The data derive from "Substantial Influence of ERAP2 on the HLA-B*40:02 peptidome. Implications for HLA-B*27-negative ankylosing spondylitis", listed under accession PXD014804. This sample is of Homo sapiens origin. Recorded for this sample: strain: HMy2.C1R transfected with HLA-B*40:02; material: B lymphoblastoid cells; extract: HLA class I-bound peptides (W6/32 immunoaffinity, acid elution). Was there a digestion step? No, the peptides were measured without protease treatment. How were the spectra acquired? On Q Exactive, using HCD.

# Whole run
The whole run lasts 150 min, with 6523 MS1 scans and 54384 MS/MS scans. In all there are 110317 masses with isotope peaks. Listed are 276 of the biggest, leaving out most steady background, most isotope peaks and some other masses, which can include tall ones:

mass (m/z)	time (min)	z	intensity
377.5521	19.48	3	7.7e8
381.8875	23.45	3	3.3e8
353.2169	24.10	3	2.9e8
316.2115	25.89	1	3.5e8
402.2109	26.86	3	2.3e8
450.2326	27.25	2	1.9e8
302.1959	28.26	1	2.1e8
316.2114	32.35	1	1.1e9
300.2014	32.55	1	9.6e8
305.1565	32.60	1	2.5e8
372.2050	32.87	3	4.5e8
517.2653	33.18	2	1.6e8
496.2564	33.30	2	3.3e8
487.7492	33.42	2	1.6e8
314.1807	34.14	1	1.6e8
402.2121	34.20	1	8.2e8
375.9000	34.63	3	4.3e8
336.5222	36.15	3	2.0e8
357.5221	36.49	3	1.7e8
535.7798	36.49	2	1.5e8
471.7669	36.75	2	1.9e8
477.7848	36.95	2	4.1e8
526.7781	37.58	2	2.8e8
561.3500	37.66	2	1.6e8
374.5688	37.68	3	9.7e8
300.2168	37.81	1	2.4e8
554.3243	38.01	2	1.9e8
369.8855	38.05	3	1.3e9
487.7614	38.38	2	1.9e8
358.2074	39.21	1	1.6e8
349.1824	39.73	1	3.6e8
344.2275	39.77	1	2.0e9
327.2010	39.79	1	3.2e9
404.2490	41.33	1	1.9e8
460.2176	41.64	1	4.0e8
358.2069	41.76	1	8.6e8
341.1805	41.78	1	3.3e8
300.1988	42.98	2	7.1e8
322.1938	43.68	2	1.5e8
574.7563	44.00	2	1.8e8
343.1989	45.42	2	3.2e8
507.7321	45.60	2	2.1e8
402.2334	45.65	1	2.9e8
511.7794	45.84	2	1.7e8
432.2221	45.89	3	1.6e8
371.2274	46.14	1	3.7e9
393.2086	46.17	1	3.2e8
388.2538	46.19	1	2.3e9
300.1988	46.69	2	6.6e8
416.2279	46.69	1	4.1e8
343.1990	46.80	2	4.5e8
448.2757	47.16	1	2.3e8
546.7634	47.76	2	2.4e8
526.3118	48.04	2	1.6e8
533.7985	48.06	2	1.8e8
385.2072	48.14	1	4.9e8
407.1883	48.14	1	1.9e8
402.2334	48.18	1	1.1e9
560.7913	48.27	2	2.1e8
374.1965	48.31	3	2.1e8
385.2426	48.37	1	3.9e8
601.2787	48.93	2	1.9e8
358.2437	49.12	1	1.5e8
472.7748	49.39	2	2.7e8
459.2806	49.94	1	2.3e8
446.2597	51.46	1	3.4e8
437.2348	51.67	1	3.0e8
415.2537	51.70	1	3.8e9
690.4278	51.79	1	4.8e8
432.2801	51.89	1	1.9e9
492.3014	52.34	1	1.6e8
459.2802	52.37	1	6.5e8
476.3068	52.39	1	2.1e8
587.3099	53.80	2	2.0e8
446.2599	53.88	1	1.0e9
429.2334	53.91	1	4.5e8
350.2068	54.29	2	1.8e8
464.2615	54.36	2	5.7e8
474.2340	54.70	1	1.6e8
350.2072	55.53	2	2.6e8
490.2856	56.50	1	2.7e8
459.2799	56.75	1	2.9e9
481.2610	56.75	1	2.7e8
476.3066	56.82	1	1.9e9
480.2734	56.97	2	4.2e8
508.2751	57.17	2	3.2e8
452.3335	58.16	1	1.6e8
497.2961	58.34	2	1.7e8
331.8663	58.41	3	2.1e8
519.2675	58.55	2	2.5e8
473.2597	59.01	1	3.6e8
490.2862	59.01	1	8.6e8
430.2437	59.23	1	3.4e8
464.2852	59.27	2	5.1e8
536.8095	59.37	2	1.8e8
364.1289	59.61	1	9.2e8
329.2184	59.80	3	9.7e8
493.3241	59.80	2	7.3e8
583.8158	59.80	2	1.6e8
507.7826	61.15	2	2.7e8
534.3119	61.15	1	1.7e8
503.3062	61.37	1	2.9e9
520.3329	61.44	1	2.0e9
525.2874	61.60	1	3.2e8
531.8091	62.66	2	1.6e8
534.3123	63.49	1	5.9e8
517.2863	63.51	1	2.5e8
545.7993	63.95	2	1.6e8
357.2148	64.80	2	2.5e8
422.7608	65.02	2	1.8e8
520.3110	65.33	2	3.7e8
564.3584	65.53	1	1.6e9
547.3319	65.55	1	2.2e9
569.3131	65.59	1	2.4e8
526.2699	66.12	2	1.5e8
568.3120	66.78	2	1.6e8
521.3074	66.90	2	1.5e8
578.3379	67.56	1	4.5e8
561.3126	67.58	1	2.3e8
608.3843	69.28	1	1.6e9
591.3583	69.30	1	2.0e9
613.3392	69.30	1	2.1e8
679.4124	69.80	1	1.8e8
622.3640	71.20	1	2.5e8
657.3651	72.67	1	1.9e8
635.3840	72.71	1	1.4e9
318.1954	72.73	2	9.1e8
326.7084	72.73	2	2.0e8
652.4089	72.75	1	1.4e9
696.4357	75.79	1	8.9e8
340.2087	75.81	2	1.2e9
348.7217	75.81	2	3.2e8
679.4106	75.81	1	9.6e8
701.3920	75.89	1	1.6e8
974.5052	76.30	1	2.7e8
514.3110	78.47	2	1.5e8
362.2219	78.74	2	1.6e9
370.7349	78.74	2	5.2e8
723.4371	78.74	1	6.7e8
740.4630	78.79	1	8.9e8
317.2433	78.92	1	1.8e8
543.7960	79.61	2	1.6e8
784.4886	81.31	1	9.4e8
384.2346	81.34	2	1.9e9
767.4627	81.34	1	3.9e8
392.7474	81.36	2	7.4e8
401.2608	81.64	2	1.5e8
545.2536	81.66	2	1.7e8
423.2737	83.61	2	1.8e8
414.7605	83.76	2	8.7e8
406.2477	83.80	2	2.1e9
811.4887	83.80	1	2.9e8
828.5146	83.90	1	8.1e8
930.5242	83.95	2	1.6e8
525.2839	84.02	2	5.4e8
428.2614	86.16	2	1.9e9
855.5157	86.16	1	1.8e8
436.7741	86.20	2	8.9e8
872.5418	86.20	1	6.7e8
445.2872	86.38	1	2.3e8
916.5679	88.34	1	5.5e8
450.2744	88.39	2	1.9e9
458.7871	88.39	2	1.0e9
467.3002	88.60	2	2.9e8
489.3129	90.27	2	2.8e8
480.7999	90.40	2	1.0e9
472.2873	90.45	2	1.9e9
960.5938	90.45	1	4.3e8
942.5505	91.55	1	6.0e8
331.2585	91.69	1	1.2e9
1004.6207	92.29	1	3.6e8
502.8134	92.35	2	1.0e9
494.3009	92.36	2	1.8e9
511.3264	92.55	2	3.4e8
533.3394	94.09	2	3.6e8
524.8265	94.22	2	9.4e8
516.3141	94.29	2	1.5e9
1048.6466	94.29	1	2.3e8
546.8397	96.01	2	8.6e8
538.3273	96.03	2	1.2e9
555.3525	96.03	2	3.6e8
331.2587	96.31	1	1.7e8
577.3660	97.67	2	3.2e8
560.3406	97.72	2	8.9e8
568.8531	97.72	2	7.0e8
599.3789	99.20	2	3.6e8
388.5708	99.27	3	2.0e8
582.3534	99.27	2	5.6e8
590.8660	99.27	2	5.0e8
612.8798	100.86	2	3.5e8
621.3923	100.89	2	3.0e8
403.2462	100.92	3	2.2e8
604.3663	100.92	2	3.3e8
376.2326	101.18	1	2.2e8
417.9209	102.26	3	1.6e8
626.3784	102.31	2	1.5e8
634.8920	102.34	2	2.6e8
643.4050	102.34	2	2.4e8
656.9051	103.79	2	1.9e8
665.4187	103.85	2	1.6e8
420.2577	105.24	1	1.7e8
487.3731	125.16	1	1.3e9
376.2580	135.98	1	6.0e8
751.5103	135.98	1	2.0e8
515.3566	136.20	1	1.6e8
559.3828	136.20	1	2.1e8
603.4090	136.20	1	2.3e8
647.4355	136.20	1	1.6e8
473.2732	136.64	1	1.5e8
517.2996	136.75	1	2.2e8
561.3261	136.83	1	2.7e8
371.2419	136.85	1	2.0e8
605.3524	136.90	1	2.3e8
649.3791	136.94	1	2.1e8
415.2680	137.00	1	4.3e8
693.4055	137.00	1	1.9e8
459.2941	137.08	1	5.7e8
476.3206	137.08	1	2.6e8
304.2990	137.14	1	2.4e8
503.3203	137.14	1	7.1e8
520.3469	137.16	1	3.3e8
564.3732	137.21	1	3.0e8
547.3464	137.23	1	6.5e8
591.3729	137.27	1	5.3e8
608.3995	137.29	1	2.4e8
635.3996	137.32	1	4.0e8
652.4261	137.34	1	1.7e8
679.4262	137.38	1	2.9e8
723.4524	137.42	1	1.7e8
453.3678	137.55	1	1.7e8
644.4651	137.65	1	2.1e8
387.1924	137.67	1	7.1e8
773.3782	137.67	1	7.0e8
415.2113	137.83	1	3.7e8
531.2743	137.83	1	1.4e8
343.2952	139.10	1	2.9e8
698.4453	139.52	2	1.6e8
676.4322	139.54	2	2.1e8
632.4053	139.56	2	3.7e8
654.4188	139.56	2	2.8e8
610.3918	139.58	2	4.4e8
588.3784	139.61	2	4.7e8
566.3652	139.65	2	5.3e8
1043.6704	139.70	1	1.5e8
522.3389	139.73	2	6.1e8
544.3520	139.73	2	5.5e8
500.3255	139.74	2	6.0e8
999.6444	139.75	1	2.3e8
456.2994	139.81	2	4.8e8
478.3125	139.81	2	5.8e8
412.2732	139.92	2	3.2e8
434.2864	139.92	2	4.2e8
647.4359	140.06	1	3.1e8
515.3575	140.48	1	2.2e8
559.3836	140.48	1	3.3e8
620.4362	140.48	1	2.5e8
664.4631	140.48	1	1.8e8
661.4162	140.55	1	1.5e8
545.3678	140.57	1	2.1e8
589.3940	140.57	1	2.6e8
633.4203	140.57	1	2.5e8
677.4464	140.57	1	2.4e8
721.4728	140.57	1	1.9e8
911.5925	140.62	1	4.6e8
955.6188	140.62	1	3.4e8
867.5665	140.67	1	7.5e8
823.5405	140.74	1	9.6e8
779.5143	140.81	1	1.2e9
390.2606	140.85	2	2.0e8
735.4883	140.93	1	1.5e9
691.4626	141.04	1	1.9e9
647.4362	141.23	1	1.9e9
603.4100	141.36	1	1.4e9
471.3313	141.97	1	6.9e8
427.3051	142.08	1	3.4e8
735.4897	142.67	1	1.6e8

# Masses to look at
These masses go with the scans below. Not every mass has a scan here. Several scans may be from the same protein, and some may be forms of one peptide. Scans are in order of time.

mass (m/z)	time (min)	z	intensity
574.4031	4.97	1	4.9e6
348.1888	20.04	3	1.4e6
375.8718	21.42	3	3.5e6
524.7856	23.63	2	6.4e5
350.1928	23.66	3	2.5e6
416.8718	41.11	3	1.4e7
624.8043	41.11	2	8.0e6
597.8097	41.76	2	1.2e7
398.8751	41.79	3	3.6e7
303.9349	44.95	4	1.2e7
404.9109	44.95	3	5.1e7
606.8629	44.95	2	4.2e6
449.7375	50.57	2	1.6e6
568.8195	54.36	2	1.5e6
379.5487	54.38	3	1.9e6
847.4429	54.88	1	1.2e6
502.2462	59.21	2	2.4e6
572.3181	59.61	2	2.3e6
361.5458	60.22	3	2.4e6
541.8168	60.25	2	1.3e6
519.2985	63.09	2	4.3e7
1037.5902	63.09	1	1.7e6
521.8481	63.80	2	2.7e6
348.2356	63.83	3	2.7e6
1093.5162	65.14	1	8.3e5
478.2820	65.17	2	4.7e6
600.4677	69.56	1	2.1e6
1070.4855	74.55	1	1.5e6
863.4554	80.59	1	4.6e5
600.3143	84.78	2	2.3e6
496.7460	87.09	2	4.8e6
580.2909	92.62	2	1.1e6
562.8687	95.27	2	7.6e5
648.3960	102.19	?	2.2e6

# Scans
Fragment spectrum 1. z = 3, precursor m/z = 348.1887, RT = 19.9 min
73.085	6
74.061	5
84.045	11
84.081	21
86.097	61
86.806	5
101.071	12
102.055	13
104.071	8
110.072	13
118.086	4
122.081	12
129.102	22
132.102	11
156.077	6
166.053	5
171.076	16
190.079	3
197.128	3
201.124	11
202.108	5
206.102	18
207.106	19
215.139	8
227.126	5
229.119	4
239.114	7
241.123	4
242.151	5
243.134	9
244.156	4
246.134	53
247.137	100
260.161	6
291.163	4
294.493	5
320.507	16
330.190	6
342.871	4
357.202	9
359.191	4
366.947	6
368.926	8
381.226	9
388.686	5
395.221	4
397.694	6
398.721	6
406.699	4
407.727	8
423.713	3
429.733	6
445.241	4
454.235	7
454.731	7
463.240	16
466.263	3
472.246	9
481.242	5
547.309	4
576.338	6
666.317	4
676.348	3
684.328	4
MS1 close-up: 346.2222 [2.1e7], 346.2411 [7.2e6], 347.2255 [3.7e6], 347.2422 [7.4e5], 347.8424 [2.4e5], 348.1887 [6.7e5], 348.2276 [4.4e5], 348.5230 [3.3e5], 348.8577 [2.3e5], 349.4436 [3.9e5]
Interpretation: VETHTSKQL, confident
Interpreted peaks: {"imm T": 74.061, "imm E-H2O": 84.045, "imm K-NH3": 84.081, "imm L/I": 86.097, "imm Q": 101.071, "imm E": 102.055, "imm H": 110.072, "y(1)": 132.102, "a(2)": 201.124, "b(2)": 229.119, "y(2)-H2O": 242.151, "y(2)-NH3": 243.134, "y(2)": 260.161, "y(6)^2": 357.202, "y(7)-H2O^2": 398.721, "y(7)^2": 407.727, "int(TSKQ)": 445.241, "y(8)-H2O^2": 463.240, "y(8)^2": 472.246, "y(5)": 576.338}

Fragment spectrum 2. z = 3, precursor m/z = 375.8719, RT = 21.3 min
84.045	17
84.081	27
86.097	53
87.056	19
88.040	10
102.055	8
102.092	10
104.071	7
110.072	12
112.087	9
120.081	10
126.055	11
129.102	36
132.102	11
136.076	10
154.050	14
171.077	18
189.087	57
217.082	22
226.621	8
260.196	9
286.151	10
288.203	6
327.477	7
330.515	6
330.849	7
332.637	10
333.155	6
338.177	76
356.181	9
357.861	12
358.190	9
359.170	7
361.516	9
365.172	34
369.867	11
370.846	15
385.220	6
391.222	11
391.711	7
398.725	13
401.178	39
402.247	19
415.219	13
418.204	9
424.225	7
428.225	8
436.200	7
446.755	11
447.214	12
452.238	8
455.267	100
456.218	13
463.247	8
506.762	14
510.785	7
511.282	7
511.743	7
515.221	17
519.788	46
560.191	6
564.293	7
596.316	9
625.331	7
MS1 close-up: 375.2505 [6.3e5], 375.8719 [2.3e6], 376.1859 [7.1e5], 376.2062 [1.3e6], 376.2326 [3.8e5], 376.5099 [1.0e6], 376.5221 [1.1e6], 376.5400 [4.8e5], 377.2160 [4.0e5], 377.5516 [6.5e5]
Interpretation: SEKRYSRSL, confident
Interpreted peaks: {"imm E-H2O": 84.045, "imm K-NH3": 84.081, "imm L/I": 86.097, "imm E": 102.055, "imm R-NH3": 112.087, "y(1)": 132.102, "imm Y": 136.076, "a(2)": 189.087, "b(2)": 217.082, "parent-H2O^3": 369.867, "y(6)^2": 391.222, "y(7)-NH3^2": 446.755, "y(7)^2": 455.267, "y(8)-H2O^2": 510.785, "y(8)^2": 519.788, "y(5)": 625.331}

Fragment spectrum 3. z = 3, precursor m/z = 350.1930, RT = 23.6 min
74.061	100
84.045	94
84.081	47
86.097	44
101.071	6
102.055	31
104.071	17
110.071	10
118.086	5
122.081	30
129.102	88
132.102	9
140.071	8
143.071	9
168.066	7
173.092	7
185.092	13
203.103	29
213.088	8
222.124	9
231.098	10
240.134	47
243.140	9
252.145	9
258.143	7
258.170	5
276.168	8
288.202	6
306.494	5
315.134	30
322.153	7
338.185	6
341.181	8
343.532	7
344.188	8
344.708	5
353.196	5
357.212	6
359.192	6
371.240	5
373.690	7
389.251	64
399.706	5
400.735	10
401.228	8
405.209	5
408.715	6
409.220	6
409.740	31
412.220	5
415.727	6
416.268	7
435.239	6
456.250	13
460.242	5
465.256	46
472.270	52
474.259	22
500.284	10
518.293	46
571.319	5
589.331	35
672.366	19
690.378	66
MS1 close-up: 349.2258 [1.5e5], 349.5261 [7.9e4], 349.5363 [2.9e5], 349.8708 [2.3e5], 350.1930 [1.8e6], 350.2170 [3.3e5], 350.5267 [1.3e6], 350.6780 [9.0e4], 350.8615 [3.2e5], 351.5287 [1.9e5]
Interpretation: TEKTAETRL, confident
Interpreted peaks: {"a(1)": 74.061, "imm E-H2O": 84.045, "imm K-NH3": 84.081, "imm L/I": 86.097, "imm E": 102.055, "y(1)": 132.102, "int(TA)": 173.092, "a(2)": 203.103, "b(2)-H2O": 213.088, "b(2)": 231.098, "int(EK-H2O)": 240.134, "int(EK)": 258.143, "y(2)": 288.202, "b(6)-NH3^2": 322.153, "b(3)-H2O": 341.181, "parent-H2O^3": 344.188, "b(3)": 359.192, "y(3)-H2O": 371.240, "y(3)": 389.251, "y(7)-H2O^2": 400.735, "y(7)-NH3^2": 401.228, "y(7)^2": 409.740, "b(4)": 460.242, "y(8)-H2O^2": 465.256, "y(8)^2": 474.259, "y(4)-H2O": 500.284, "y(4)": 518.293, "y(5)-H2O": 571.319, "y(5)": 589.331, "y(6)-H2O": 672.366, "y(6)": 690.378}

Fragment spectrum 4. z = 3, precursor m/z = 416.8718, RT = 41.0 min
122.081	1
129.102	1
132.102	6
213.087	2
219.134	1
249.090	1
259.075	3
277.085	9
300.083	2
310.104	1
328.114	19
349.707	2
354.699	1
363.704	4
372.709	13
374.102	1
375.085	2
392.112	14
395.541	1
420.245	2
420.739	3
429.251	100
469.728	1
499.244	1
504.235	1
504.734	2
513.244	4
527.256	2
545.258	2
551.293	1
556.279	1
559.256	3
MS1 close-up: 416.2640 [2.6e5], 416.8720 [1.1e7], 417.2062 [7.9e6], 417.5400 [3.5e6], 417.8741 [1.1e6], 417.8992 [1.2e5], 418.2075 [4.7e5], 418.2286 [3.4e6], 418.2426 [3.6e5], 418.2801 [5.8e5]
Interpretation: M(+15.99)EDPRRAASSL, confident
Interpreted peaks: {"y(1)": 132.102, "b(2)-CH4SO": 213.087, "y(2)": 219.134, "a(2)": 249.090, "b(2)-H2O": 259.075, "b(2)": 277.085, "b(3)-CH4SO": 328.114, "b(3)-H2O": 374.102, "b(3)": 392.112, "parent-CH4SO^3": 395.541, "y(8)-H2O^2": 420.245, "y(8)-NH3^2": 420.739, "y(8)^2": 429.251, "b(10)^2": 559.256}

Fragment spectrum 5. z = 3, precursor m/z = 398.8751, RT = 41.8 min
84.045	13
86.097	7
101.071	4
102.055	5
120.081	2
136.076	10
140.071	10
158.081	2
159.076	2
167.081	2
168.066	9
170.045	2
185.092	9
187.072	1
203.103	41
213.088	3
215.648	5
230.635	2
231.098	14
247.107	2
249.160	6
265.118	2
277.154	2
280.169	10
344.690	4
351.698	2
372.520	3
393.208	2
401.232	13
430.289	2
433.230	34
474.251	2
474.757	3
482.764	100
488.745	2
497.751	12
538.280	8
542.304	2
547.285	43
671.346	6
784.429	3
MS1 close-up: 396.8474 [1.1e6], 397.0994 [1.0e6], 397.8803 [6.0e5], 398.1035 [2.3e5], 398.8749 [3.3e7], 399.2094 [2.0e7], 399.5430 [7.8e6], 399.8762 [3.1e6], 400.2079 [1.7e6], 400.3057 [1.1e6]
Interpretation: TEYLEERRV, confident
Interpreted peaks: {"imm E-H2O": 84.045, "imm L/I": 86.097, "imm E": 102.055, "imm Y": 136.076, "a(2)": 203.103, "b(2)-H2O": 213.088, "y(3)^2": 215.648, "b(2)": 231.098, "int(YL-CO)": 249.160, "int(YL)": 277.154, "y(4)^2": 280.169, "y(5)^2": 344.690, "y(6)^2": 401.232, "y(3)": 430.289, "y(7)-NH3^2": 474.251, "y(7)^2": 482.764, "y(8)-H2O^2": 538.280, "y(4)-NH3": 542.304, "y(8)^2": 547.285, "y(5)-NH3": 671.346, "y(6)-NH3": 784.429}

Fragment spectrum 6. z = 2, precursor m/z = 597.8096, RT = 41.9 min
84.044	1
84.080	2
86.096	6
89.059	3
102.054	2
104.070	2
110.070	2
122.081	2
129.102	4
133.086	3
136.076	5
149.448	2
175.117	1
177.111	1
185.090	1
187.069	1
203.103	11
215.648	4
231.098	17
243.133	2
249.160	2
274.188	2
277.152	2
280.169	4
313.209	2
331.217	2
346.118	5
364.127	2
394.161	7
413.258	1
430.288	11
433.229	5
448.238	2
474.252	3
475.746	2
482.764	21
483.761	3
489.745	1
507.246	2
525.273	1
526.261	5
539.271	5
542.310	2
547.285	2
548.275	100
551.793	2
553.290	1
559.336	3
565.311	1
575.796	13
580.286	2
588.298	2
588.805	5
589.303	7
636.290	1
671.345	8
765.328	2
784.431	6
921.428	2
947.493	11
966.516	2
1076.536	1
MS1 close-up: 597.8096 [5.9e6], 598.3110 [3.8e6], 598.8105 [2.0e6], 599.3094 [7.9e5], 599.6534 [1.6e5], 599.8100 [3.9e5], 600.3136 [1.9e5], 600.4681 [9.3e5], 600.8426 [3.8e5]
The same neutral mass as scan 5, at another charge and at about the same time. Shared peaks include scan 5's b(2), y(3), y(4)^2, y(7)^2 and y(8)^2.
Interpretation: TEYLEERRV, confident
Interpreted peaks: {"imm E-H2O": 84.044, "imm L/I": 86.096, "imm E": 102.054, "imm Y": 136.076, "a(2)": 203.103, "b(2)": 231.098, "int(LE)": 243.133, "int(YL-CO)": 249.160, "y(2)": 274.188, "int(YL)": 277.152, "y(4)^2": 280.169, "int(RR)": 313.209, "b(3)": 394.161, "y(3)-NH3": 413.258, "y(3)": 430.288, "y(7)-NH3^2": 474.252, "y(7)^2": 482.764, "b(4)": 507.246, "b(8)^2": 539.271, "y(4)-NH3": 542.310, "y(8)^2": 547.285, "y(4)": 559.336, "parent-H2O^2": 588.805, "parent-H2O^2 13C": 589.303, "b(5)": 636.290, "y(5)-NH3": 671.345, "b(6)": 765.328, "y(6)-NH3": 784.431, "b(7)": 921.428, "y(7)-NH3": 947.493, "y(8)-NH3": 1076.536}

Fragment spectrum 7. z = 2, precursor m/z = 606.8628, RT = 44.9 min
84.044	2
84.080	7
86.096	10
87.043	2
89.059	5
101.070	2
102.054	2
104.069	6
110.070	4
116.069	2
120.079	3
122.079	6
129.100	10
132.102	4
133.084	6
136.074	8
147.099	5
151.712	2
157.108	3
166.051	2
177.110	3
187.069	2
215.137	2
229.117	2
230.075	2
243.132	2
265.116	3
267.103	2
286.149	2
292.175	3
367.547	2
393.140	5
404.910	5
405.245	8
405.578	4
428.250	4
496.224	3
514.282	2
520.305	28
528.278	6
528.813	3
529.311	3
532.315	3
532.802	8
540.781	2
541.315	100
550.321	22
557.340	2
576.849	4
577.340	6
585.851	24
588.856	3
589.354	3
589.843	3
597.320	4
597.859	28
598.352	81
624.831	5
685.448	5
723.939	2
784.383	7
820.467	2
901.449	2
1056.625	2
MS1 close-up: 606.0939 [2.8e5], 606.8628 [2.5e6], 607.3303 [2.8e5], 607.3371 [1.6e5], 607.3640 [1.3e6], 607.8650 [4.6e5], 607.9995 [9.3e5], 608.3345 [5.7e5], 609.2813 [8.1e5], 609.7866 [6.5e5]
Interpretation: REIEGRAIRL, probable
Interpreted peaks: {"imm E-H2O": 84.044, "imm L/I": 86.096, "imm E": 102.054, "y(1)": 132.102, "int(EI-CO)": 215.137, "int(EI)": 243.132, "b(2)": 286.149, "b(4)": 528.278, "y(9)^2": 528.813, "y(9)^2 13C": 529.311, "b(9)-H2O^2": 532.315, "b(9)-NH3^2": 532.802, "b(9)^2": 541.315, "parent-H2O^2": 597.859, "parent-NH3^2": 598.352, "y(6)": 685.448, "y(9)": 1056.625}

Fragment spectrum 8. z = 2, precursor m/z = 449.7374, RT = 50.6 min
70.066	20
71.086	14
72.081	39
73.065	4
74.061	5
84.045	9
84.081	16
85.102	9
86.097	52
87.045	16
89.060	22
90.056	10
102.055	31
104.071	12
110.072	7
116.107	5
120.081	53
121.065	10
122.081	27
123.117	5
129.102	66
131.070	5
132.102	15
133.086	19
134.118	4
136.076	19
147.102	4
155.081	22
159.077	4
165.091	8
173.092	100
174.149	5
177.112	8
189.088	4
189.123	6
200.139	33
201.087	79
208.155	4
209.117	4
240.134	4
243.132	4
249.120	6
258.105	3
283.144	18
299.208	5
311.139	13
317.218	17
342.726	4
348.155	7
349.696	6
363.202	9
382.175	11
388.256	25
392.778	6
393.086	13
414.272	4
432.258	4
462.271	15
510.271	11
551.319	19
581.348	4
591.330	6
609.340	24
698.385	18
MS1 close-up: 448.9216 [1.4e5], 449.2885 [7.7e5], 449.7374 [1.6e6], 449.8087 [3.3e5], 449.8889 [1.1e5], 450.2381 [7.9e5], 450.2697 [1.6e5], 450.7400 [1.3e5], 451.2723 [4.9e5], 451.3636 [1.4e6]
Interpretation: AEFYAKVA, likely or AEFYALKG, unlikely
Interpreted peaks for the leading candidate: {"imm V": 72.081, "imm E-H2O": 84.045, "imm K-NH3": 84.081, "y(1)": 90.056, "imm E": 102.055, "imm F": 120.081, "imm Y": 136.076, "a(2)": 173.092, "y(2)": 189.123, "b(2)": 201.087, "y(3)-H2O": 299.208, "y(3)": 317.218, "b(3)": 348.155, "y(6)^2": 349.696, "int(YAK)": 363.202, "int(FYA)": 382.175, "y(4)": 388.256, "int(YAKV)": 462.271, "int(FYAK)": 510.271, "y(5)": 551.319, "y(6)": 698.385}

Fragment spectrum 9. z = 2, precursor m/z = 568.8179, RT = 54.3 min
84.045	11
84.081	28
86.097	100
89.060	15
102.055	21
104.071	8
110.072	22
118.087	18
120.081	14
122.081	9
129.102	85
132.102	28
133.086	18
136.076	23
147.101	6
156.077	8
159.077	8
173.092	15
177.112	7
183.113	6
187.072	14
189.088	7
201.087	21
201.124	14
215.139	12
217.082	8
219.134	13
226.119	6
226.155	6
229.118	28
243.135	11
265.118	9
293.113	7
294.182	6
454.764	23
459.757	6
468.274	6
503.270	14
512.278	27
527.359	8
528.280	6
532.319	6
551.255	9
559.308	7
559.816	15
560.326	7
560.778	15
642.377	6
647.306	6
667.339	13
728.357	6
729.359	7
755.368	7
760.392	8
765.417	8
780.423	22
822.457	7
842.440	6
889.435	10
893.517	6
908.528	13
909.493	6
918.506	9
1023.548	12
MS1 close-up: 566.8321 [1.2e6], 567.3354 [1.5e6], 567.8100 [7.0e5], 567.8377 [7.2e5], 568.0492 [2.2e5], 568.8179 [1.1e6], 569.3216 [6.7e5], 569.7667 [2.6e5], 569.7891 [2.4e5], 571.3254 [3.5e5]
Interpretation: LDKIRYESL, confident
Interpreted peaks: {"imm E-H2O": 84.045, "imm K-NH3": 84.081, "imm L/I": 86.097, "imm E": 102.055, "y(1)": 132.102, "imm Y": 136.076, "a(2)": 201.124, "y(2)": 219.134, "b(2)": 229.118, "y(7)^2": 454.764, "b(7)^2": 459.757, "b(8)^2": 503.270, "y(8)^2": 512.278, "parent-H2O^2": 559.816, "y(5)": 667.339, "y(6)": 780.423, "y(7)": 908.528, "b(7)": 918.506, "y(8)": 1023.548}

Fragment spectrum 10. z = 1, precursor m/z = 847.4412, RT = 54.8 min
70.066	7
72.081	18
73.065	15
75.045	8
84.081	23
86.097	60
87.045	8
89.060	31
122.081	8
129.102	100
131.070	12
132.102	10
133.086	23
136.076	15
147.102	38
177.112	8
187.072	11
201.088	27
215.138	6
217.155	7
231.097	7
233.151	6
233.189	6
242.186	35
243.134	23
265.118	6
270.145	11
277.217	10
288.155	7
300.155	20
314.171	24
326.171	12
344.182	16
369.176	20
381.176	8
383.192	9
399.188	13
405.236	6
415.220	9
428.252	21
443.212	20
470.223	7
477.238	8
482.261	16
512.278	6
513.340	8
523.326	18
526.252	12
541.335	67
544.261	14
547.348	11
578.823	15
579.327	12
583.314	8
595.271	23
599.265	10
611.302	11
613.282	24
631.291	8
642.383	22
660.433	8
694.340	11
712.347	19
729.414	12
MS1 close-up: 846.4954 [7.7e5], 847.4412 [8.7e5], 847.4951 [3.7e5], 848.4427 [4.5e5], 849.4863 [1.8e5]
Interpretation: AEIETSVV, confident
Interpreted peaks: {"imm V": 72.081, "imm L/I": 86.097, "b(2)": 201.088, "y(2)": 217.155, "int(TSV-H2O)": 270.145, "int(TSV)": 288.155, "b(3)": 314.171, "int(IET-H2O)": 326.171, "int(IET)": 344.182, "y(4)": 405.236, "a(4)": 415.220, "b(4)": 443.212, "b(5)-H2O": 526.252, "b(5)": 544.261, "b(6)-H2O": 613.282, "b(6)": 631.291, "b(7)-H2O": 712.347}

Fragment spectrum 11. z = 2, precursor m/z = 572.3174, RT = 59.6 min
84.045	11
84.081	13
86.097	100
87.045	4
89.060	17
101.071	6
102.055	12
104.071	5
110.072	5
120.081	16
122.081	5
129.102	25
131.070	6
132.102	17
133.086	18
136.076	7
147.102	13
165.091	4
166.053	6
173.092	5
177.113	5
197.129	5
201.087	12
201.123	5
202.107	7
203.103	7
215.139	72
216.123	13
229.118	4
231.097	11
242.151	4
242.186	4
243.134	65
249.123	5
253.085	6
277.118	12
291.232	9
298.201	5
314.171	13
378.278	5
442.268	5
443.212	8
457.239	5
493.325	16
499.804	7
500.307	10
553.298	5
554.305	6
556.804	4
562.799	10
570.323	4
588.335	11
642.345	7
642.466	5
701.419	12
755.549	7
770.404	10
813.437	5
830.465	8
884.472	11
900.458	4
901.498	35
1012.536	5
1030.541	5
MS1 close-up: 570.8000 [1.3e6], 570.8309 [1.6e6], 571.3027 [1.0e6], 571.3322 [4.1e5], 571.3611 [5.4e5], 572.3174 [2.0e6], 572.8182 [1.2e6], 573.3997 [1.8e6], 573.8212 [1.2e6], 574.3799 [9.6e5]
Interpretation: LEAEIKEAQL, confident
Interpreted peaks: {"imm E-H2O": 84.045, "imm K-NH3": 84.081, "imm L/I": 86.097, "imm Q": 101.071, "imm E": 102.055, "y(1)": 132.102, "int(EA-CO)": 173.092, "int(EA)": 201.087, "a(2)": 215.139, "y(2)-H2O": 242.151, "int(IK)": 242.186, "b(2)": 243.134, "b(3)": 314.171, "int(AEIK)": 442.268, "b(4)": 443.212, "int(KEAQ)": 457.239, "y(5)-H2O": 570.323, "y(5)": 588.335, "y(6)": 701.419, "b(7)": 813.437, "y(7)": 830.465, "b(8)": 884.472, "y(8)": 901.498, "b(9)": 1012.536, "y(9)": 1030.541}

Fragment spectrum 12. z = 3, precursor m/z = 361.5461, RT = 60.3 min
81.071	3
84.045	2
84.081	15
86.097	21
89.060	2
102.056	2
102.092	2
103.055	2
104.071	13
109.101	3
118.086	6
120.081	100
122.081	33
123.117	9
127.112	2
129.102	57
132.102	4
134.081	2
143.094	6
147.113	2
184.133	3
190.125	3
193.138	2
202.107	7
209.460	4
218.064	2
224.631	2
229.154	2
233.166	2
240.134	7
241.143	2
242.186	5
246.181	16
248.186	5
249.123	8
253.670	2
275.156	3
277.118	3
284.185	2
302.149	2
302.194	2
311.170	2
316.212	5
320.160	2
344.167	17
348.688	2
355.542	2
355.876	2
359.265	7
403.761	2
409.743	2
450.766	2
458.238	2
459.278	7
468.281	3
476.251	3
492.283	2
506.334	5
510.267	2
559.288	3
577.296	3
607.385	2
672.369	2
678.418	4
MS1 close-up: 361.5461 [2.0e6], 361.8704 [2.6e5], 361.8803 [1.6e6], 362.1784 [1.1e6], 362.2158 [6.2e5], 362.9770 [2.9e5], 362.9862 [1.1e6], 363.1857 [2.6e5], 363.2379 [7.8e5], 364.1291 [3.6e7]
Interpretation: FEKATFIKV, confident
Interpreted peaks: {"imm E-H2O": 84.045, "imm K-NH3": 84.081, "imm L/I": 86.097, "imm E": 102.056, "y(1)": 118.086, "imm F": 120.081, "y(2)-NH3": 229.154, "int(IK)": 242.186, "y(2)": 246.181, "a(2)": 249.123, "y(4)^2": 253.670, "b(2)": 277.118, "int(ATF-H2O)": 302.149, "int(ATF)": 320.160, "parent-H2O^3": 355.542, "parent-H2O^3 13C": 355.876, "y(3)": 359.265, "y(7)^2": 403.761, "b(4)-H2O": 458.238, "y(8)-H2O^2": 459.278, "y(8)^2": 468.281, "b(4)": 476.251, "y(4)": 506.334, "b(5)-H2O": 559.288, "b(5)": 577.296, "y(5)": 607.385, "y(6)": 678.418}

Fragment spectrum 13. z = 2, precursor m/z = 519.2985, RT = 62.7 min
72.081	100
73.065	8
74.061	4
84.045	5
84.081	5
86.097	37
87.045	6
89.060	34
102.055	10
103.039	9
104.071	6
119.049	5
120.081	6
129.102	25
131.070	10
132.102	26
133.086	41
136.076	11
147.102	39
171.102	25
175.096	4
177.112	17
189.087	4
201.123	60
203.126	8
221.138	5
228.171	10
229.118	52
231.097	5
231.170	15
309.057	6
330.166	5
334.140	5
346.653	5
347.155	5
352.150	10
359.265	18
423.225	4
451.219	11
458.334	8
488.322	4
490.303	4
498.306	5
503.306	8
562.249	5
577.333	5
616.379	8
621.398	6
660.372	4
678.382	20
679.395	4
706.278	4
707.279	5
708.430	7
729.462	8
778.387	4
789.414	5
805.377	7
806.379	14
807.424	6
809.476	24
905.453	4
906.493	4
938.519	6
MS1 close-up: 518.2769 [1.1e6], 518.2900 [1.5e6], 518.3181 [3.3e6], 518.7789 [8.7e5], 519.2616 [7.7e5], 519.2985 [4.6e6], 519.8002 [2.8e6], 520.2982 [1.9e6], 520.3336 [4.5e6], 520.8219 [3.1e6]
Interpretation: VETSYVKVL, confident
Interpreted peaks: {"imm V": 72.081, "imm T": 74.061, "imm E-H2O": 84.045, "imm K-NH3": 84.081, "imm L/I": 86.097, "imm E": 102.055, "y(1)": 132.102, "imm Y": 136.076, "int(TS)": 189.087, "a(2)": 201.123, "int(VK)": 228.171, "b(2)": 229.118, "int(ET)": 231.097, "y(2)": 231.170, "b(3)": 330.166, "int(TSY-H2O)": 334.140, "int(TSY)": 352.150, "y(3)": 359.265, "int(TSYV)": 451.219, "y(4)": 458.334, "int(YVKV)": 490.303, "b(5)-H2O": 562.249, "y(5)": 621.398, "y(6)": 708.430, "b(7)-H2O": 789.414, "b(7)": 807.424, "y(7)": 809.476, "b(8)": 906.493, "y(8)": 938.519}

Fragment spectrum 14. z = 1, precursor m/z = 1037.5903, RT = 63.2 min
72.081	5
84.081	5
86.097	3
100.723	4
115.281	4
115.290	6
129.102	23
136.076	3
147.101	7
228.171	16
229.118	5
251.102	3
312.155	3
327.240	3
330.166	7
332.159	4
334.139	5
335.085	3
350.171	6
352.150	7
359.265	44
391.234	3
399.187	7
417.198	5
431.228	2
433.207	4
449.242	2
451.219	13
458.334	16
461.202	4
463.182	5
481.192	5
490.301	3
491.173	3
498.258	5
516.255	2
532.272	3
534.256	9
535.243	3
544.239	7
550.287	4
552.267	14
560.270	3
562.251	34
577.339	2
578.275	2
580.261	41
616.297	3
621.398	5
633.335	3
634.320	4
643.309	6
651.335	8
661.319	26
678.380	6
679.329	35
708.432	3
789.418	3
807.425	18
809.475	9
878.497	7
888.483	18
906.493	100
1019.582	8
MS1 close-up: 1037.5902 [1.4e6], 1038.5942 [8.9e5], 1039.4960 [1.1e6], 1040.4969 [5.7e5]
Same neutral mass as scan 13, at another charge and at about the same time. Recurring here: scan 13's b(3), b(7), b(8), y(3), y(4), y(5), y(6) and y(7).
Interpretation: VETSYVKVL, confident
Interpreted peaks: {"imm V": 72.081, "imm K-NH3": 84.081, "imm L/I": 86.097, "imm Y": 136.076, "int(VK)": 228.171, "b(2)": 229.118, "int(SY)": 251.102, "int(VKV)": 327.240, "b(3)": 330.166, "int(SYV-H2O)": 332.159, "int(TSY-H2O)": 334.139, "int(SYV)": 350.171, "int(TSY)": 352.150, "y(3)": 359.265, "int(YVK)": 391.234, "b(4)-H2O": 399.187, "b(4)": 417.198, "int(TSYV)": 451.219, "y(4)": 458.334, "int(ETSY)": 481.192, "int(YVKV)": 490.301, "a(5)": 552.267, "b(5)-H2O": 562.251, "b(5)": 580.261, "y(5)": 621.398, "a(6)": 651.335, "b(6)-H2O": 661.319, "b(6)": 679.329, "y(6)": 708.432, "b(7)-H2O": 789.418, "b(7)": 807.425, "y(7)": 809.475, "a(8)": 878.497, "b(8)-H2O": 888.483, "b(8)": 906.493, "parent-H2O": 1019.582}

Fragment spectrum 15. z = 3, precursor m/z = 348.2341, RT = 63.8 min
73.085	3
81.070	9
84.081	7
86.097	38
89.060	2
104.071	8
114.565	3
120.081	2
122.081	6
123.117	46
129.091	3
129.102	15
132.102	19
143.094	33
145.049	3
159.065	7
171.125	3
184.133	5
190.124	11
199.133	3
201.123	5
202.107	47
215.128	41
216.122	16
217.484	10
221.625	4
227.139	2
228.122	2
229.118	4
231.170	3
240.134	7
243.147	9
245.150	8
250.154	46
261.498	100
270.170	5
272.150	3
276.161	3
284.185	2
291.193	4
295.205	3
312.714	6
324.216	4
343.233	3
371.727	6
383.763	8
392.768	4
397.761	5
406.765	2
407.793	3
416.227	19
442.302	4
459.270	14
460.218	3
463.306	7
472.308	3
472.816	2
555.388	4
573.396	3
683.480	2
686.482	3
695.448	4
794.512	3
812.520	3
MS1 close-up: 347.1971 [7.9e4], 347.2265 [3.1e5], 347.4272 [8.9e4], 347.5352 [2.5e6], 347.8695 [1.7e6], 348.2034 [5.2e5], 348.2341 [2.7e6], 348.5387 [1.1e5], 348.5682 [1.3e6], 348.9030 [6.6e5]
Interpretation: VEKLTKLVL, probable
Interpreted peaks: {"imm K-NH3": 84.081, "imm L/I": 86.097, "y(1)": 132.102, "a(2)": 201.123, "b(4)-NH3^2": 227.139, "b(2)": 229.118, "y(2)": 231.170, "b(7)-H2O^2": 397.761, "b(7)^2": 406.765, "y(7)^2": 407.793, "y(8)-H2O^2": 463.306, "y(8)^2": 472.308, "y(5)-H2O": 555.388, "y(5)": 573.396, "y(6)": 686.482, "b(7)-H2O": 794.512, "b(7)": 812.520}

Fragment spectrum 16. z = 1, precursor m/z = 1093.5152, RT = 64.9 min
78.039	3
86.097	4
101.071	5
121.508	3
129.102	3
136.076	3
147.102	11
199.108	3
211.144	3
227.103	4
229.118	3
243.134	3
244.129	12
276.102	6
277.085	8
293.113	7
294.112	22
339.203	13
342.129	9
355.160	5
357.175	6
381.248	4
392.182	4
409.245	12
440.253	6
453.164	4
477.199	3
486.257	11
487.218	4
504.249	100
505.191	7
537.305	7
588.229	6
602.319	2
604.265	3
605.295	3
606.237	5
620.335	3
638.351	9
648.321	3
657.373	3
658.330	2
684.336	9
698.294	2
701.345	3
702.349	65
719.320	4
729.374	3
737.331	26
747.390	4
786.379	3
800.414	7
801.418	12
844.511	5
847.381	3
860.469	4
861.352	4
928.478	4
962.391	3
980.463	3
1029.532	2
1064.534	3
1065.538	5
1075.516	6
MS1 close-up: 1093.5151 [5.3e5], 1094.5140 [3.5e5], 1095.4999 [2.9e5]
Interpretation: YEVPTPIQM(+15.99), probable
Interpreted peaks: {"imm L/I": 86.097, "imm Q": 101.071, "imm Y": 136.076, "int(PT)": 199.108, "int(PI)": 211.144, "int(EV)": 229.118, "y(2)-H2O": 276.102, "b(2)": 293.113, "y(2)": 294.112, "int(PIQ)": 339.203, "b(3)": 392.182, "int(PTPI)": 409.245, "y(4)-CH4SO": 440.253, "y(4)-NH3": 487.218, "y(4)": 504.249, "int(PTPIQ)": 537.305, "y(5)": 605.295, "y(6)-CH4SO": 638.351, "y(6)-H2O": 684.336, "y(6)": 702.349, "b(7)": 800.414, "y(7)": 801.418, "b(8)": 928.478, "parent-CH4SO": 1029.532, "parent-H2O": 1075.516}

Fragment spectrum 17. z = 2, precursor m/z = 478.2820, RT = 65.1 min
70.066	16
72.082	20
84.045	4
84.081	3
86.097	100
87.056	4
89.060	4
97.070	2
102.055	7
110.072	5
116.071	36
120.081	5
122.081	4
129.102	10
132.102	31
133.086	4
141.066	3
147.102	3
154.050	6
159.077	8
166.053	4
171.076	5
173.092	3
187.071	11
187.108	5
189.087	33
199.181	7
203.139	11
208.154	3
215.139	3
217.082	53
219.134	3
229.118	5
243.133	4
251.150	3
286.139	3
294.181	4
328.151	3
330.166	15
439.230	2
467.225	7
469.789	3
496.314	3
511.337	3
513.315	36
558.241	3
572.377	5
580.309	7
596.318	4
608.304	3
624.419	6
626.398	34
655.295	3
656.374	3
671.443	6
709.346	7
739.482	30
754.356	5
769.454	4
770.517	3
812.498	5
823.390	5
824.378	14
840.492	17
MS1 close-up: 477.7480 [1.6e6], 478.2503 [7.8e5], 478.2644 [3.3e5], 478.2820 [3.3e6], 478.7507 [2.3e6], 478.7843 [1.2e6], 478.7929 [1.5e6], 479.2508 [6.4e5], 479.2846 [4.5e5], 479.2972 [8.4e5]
Interpretation: SELIGRLAP, confident
Interpreted peaks: {"imm P": 70.066, "imm E-H2O": 84.045, "imm L/I": 86.097, "imm E": 102.055, "y(1)": 116.071, "y(2)": 187.108, "a(2)": 189.087, "int(EL-CO)": 215.139, "b(2)": 217.082, "int(EL)": 243.133, "b(3)": 330.166, "y(5)": 513.315, "y(6)": 626.398, "b(6)": 656.374, "y(7)": 739.482, "b(7)": 769.454, "a(8)": 812.498, "b(8)": 840.492}
Likely co-fragmented peptide: TETEPPVAL (2+, m/z 478.75): y(1) 132.102, y(2) 203.139, y(5) 496.314, b(5) 558.241, b(6) 655.295, b(7) 754.356

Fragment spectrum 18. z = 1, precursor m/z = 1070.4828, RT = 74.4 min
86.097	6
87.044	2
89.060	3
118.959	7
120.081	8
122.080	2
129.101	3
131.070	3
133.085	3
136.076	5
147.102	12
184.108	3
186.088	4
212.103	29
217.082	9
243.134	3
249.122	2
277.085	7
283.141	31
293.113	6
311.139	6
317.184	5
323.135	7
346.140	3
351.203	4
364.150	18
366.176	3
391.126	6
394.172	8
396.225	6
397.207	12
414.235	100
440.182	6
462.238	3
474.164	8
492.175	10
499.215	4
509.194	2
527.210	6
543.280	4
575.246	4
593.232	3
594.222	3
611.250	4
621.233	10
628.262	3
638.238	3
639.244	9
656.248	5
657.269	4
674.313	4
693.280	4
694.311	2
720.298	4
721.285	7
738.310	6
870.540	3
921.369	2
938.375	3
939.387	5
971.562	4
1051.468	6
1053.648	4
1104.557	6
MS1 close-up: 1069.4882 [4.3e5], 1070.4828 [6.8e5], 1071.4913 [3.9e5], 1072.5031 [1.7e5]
Interpretation: M(+15.99)ENTFVNSL, confident
Interpreted peaks: {"imm L/I": 86.097, "imm F": 120.081, "b(2)": 277.085, "b(3)": 391.126, "y(4)-H2O": 414.235, "b(4)-H2O": 474.164, "b(4)": 492.175, "b(5)-CH4SO": 575.246, "a(5)": 611.250, "b(5)-H2O": 621.233, "b(5)": 639.244, "b(6)-CH4SO": 674.313, "b(6)-H2O": 720.298, "b(6)-NH3": 721.285, "b(6)": 738.310, "b(8)-H2O": 921.369, "b(8)": 939.387}

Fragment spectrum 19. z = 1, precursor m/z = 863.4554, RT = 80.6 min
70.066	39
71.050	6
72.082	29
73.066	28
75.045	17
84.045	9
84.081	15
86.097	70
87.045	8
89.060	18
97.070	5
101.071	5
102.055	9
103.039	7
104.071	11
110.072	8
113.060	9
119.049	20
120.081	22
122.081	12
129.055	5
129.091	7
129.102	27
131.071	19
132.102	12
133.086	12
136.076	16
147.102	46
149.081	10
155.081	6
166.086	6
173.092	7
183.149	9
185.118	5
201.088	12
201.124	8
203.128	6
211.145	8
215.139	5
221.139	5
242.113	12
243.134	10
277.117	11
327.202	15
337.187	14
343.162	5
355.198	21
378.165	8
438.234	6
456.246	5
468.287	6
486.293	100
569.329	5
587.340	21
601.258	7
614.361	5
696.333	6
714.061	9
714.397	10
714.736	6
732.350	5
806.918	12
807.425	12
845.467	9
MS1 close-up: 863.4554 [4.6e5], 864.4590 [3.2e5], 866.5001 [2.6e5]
Interpretation: FETPGSIL, probable
Interpreted peaks: {"imm P": 70.066, "imm E-H2O": 84.045, "imm L/I": 86.097, "imm E": 102.055, "imm F": 120.081, "y(1)": 132.102, "int(PGS)": 242.113, "b(2)": 277.117, "int(TPGS)": 343.162, "int(PGSI)": 355.198, "b(3)": 378.165, "y(5)-H2O": 468.287, "y(5)": 486.293, "y(6)-H2O": 569.329, "y(6)": 587.340, "b(6)-H2O": 601.258, "b(7)": 732.350}

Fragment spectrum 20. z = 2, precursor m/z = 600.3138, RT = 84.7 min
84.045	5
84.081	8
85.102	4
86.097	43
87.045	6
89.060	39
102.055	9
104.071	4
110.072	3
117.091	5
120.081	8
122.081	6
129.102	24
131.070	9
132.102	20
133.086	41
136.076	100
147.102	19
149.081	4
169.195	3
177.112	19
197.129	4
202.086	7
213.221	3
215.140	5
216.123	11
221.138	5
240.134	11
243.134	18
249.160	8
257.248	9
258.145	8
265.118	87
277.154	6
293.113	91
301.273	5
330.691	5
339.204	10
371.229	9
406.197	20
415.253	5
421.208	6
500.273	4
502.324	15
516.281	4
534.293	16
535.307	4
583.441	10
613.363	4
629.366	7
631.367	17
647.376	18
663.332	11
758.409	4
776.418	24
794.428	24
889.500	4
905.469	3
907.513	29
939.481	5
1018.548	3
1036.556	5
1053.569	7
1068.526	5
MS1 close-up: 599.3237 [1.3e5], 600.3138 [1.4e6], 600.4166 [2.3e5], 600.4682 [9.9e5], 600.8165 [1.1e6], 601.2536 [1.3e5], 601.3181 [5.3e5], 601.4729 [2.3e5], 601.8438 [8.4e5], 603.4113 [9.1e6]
Interpretation: YELYEKLEL, confident
Interpreted peaks: {"imm E-H2O": 84.045, "imm K-NH3": 84.081, "imm L/I": 86.097, "imm E": 102.055, "y(1)": 132.102, "imm Y": 136.076, "int(EK-H2O)": 240.134, "y(2)-H2O": 243.134, "int(LY-CO)": 249.160, "int(EK)": 258.145, "a(2)": 265.118, "int(LY)": 277.154, "b(2)": 293.113, "int(EKL)": 371.229, "b(3)": 406.197, "int(YEK)": 421.208, "int(EKLE)": 500.273, "y(4)": 502.324, "int(LYEK)": 534.293, "y(5)": 631.367, "y(6)-H2O": 776.418, "y(6)": 794.428, "y(7)-H2O": 889.500, "y(7)": 907.513, "b(7)": 939.481, "y(8)-H2O": 1018.548, "y(8)": 1036.556, "b(8)": 1068.526}

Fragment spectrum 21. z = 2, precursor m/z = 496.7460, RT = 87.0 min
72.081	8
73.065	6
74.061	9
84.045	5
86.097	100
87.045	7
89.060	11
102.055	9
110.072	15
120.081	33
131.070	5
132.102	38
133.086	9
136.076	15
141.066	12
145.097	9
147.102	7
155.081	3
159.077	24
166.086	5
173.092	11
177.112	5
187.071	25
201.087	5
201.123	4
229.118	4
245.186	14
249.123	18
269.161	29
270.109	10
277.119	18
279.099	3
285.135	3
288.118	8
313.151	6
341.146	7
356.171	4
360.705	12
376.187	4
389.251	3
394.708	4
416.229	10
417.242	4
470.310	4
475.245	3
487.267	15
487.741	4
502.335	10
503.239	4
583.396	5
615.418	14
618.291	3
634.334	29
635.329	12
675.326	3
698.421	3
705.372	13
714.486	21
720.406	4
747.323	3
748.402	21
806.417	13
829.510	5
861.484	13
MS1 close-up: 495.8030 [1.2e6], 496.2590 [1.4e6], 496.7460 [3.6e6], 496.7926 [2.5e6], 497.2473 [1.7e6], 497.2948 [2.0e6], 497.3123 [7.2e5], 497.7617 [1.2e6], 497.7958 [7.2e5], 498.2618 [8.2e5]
Interpretation: GETAFAFHL, confident
Interpreted peaks: {"imm T": 74.061, "imm E-H2O": 84.045, "imm L/I": 86.097, "imm E": 102.055, "imm H": 110.072, "imm F": 120.081, "y(1)": 132.102, "int(TA-CO)": 145.097, "int(TA-H2O)": 155.081, "a(2)": 159.077, "int(TA)": 173.092, "b(2)": 187.071, "y(2)": 269.161, "b(3)-H2O": 270.109, "int(FH)": 285.135, "b(3)": 288.118, "b(4)-H2O": 341.146, "int(AFH)": 356.171, "y(7)-H2O^2": 394.708, "y(3)": 416.229, "y(4)": 487.267, "parent-H2O^2": 487.741, "int(FAFH)": 503.239, "y(5)": 634.334, "y(6)": 705.372, "y(7)": 806.417}

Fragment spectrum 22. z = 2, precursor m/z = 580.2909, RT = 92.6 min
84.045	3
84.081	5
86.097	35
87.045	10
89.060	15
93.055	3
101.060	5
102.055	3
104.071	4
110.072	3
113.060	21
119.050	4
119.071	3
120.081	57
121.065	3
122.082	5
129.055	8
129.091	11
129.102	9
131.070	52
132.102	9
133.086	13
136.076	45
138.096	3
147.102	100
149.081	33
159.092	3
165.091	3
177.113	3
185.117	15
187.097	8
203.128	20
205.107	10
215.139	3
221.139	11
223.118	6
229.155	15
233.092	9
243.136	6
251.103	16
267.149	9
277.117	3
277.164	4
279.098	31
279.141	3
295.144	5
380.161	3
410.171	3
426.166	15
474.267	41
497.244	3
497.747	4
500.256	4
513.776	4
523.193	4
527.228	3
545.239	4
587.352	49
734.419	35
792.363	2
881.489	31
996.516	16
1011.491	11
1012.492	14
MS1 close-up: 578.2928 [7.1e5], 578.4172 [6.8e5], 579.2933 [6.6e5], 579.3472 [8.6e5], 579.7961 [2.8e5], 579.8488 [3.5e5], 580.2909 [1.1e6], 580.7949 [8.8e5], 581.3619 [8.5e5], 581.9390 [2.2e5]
Interpretation: YDFFIGREL, probable or YDFFLGREL, unlikely
Interpreted peaks for the leading candidate: {"imm E-H2O": 84.045, "imm L/I": 86.097, "imm E": 102.055, "imm F": 120.081, "y(1)": 132.102, "imm Y": 136.076, "y(2)-H2O": 243.136, "a(2)": 251.103, "int(FF-CO)": 267.149, "b(2)": 279.098, "int(FF)": 295.144, "int(DFF)": 410.171, "b(3)": 426.166, "y(4)": 474.267, "y(5)": 587.352, "y(6)": 734.419, "y(7)": 881.489, "y(8)": 996.516}

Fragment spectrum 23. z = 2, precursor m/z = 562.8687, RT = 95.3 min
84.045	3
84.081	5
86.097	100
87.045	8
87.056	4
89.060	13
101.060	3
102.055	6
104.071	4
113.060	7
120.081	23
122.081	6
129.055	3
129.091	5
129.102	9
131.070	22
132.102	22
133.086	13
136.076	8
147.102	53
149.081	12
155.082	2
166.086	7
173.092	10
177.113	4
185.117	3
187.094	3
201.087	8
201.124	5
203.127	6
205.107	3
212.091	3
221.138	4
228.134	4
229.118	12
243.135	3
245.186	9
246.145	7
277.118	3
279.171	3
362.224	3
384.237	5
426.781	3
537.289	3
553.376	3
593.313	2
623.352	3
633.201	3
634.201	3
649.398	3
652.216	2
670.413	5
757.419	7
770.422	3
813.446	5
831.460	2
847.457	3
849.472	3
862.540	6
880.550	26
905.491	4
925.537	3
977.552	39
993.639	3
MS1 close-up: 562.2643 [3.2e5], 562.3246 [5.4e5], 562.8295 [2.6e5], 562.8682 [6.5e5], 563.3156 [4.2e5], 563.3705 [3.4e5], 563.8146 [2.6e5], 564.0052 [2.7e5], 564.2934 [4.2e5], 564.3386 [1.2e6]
Interpretation: VEVKLTPLIL, confident
Interpreted peaks: {"imm E-H2O": 84.045, "imm K-NH3": 84.081, "imm L/I": 86.097, "imm E": 102.055, "y(1)": 132.102, "a(2)": 201.124, "b(2)": 229.118, "y(2)": 245.186, "b(7)^2": 384.237, "b(6)": 670.413, "b(8)-H2O": 862.540, "b(8)": 880.550, "b(9)": 993.639}

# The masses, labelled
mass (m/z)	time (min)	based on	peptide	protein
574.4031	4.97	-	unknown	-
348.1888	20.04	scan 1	VETHTSKQL	HEATR1
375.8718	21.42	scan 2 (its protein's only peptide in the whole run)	SEKRYSRSL	TBCB (rests on one peptide)
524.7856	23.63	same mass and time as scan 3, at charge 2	TEKTAETRL	KIF14
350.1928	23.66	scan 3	TEKTAETRL	KIF14
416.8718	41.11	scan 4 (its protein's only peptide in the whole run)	M(+15.99)EDPRRAASSL	POU2AF1 (rests on one peptide)
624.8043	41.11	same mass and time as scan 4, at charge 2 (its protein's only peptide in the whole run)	M(+15.99)EDPRRAASSL	POU2AF1 (rests on one peptide)
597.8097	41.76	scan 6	TEYLEERRV	HSP90AB1 (or a close relative)
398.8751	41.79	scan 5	TEYLEERRV	HSP90AB1 (or a close relative)
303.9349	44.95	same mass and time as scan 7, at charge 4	REIEGRAIRL	NCL
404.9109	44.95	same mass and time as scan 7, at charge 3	REIEGRAIRL	NCL
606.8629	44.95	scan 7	REIEGRAIRL	NCL
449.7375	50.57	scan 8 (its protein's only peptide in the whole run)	AEFYAKVA (uncertain)	AGPAT2, if the peptide is right (rests on one peptide)
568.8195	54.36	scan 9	LDKIRYESL	HSP90AB1 (or a close relative)
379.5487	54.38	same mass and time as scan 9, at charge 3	LDKIRYESL	HSP90AB1 (or a close relative)
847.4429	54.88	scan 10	AEIETSVV	PHF3
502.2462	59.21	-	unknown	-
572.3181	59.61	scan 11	LEAEIKEAQL	KIF14
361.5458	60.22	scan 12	FEKATFIKV	NCL
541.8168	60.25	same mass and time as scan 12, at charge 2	FEKATFIKV	NCL
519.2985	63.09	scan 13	VETSYVKVL	MAGEA3 (or a close relative)
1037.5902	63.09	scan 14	VETSYVKVL	MAGEA3 (or a close relative)
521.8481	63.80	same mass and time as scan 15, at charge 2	VEKLTKLVL	EXOC2
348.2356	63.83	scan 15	VEKLTKLVL	EXOC2
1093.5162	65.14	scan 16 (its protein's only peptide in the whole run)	YEVPTPIQM(+15.99)	DDX59 (rests on one peptide)
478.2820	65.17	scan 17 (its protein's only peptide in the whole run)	SELIGRLAP	ORC6 (rests on one peptide)
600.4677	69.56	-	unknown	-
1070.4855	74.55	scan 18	M(+15.99)ENTFVNSL	HEATR1
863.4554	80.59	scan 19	FETPGSIL	ASXL1
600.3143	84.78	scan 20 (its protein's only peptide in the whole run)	YELYEKLEL	CDK9 (rests on one peptide)
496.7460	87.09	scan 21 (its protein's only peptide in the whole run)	GETAFAFHL	SLX1A (rests on one peptide)
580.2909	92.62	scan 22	YDFFIGREL	LBR (or a close relative)
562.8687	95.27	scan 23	VEVKLTPLIL	LBR
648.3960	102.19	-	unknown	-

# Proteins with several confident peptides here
- Scans 1 and 18: 2 peptides of HEAT repeat-containing protein 1 (HEATR1, Q9H583). These scans cover residues 274-282 and 1502-1510 of its 2144 residues.
- Scans 3 and 11: 2 peptides of Kinesin-like protein KIF14 (KIF14, Q15058). These scans cover residues 111-119 and 939-948 of its 1648 residues.
- Scans 5, 6 and 9: 2 peptides of Heat shock protein HSP 90-beta (HSP90AB1, P08238). These scans cover residues 51-59 and 190-198 of its 724 residues. Each could also come from a close relative.
- Scans 7 and 12: 2 peptides of Nucleolin (NCL, P19338). These scans cover residues 506-514 and 546-555 of its 710 residues.
- Scans 22 and 23: 2 peptides of Delta(14)-sterol reductase LBR (LBR, Q14739). These scans cover residues 113-122 and 366-374 of its 615 residues. 1 of the peptides could also come from a close relative.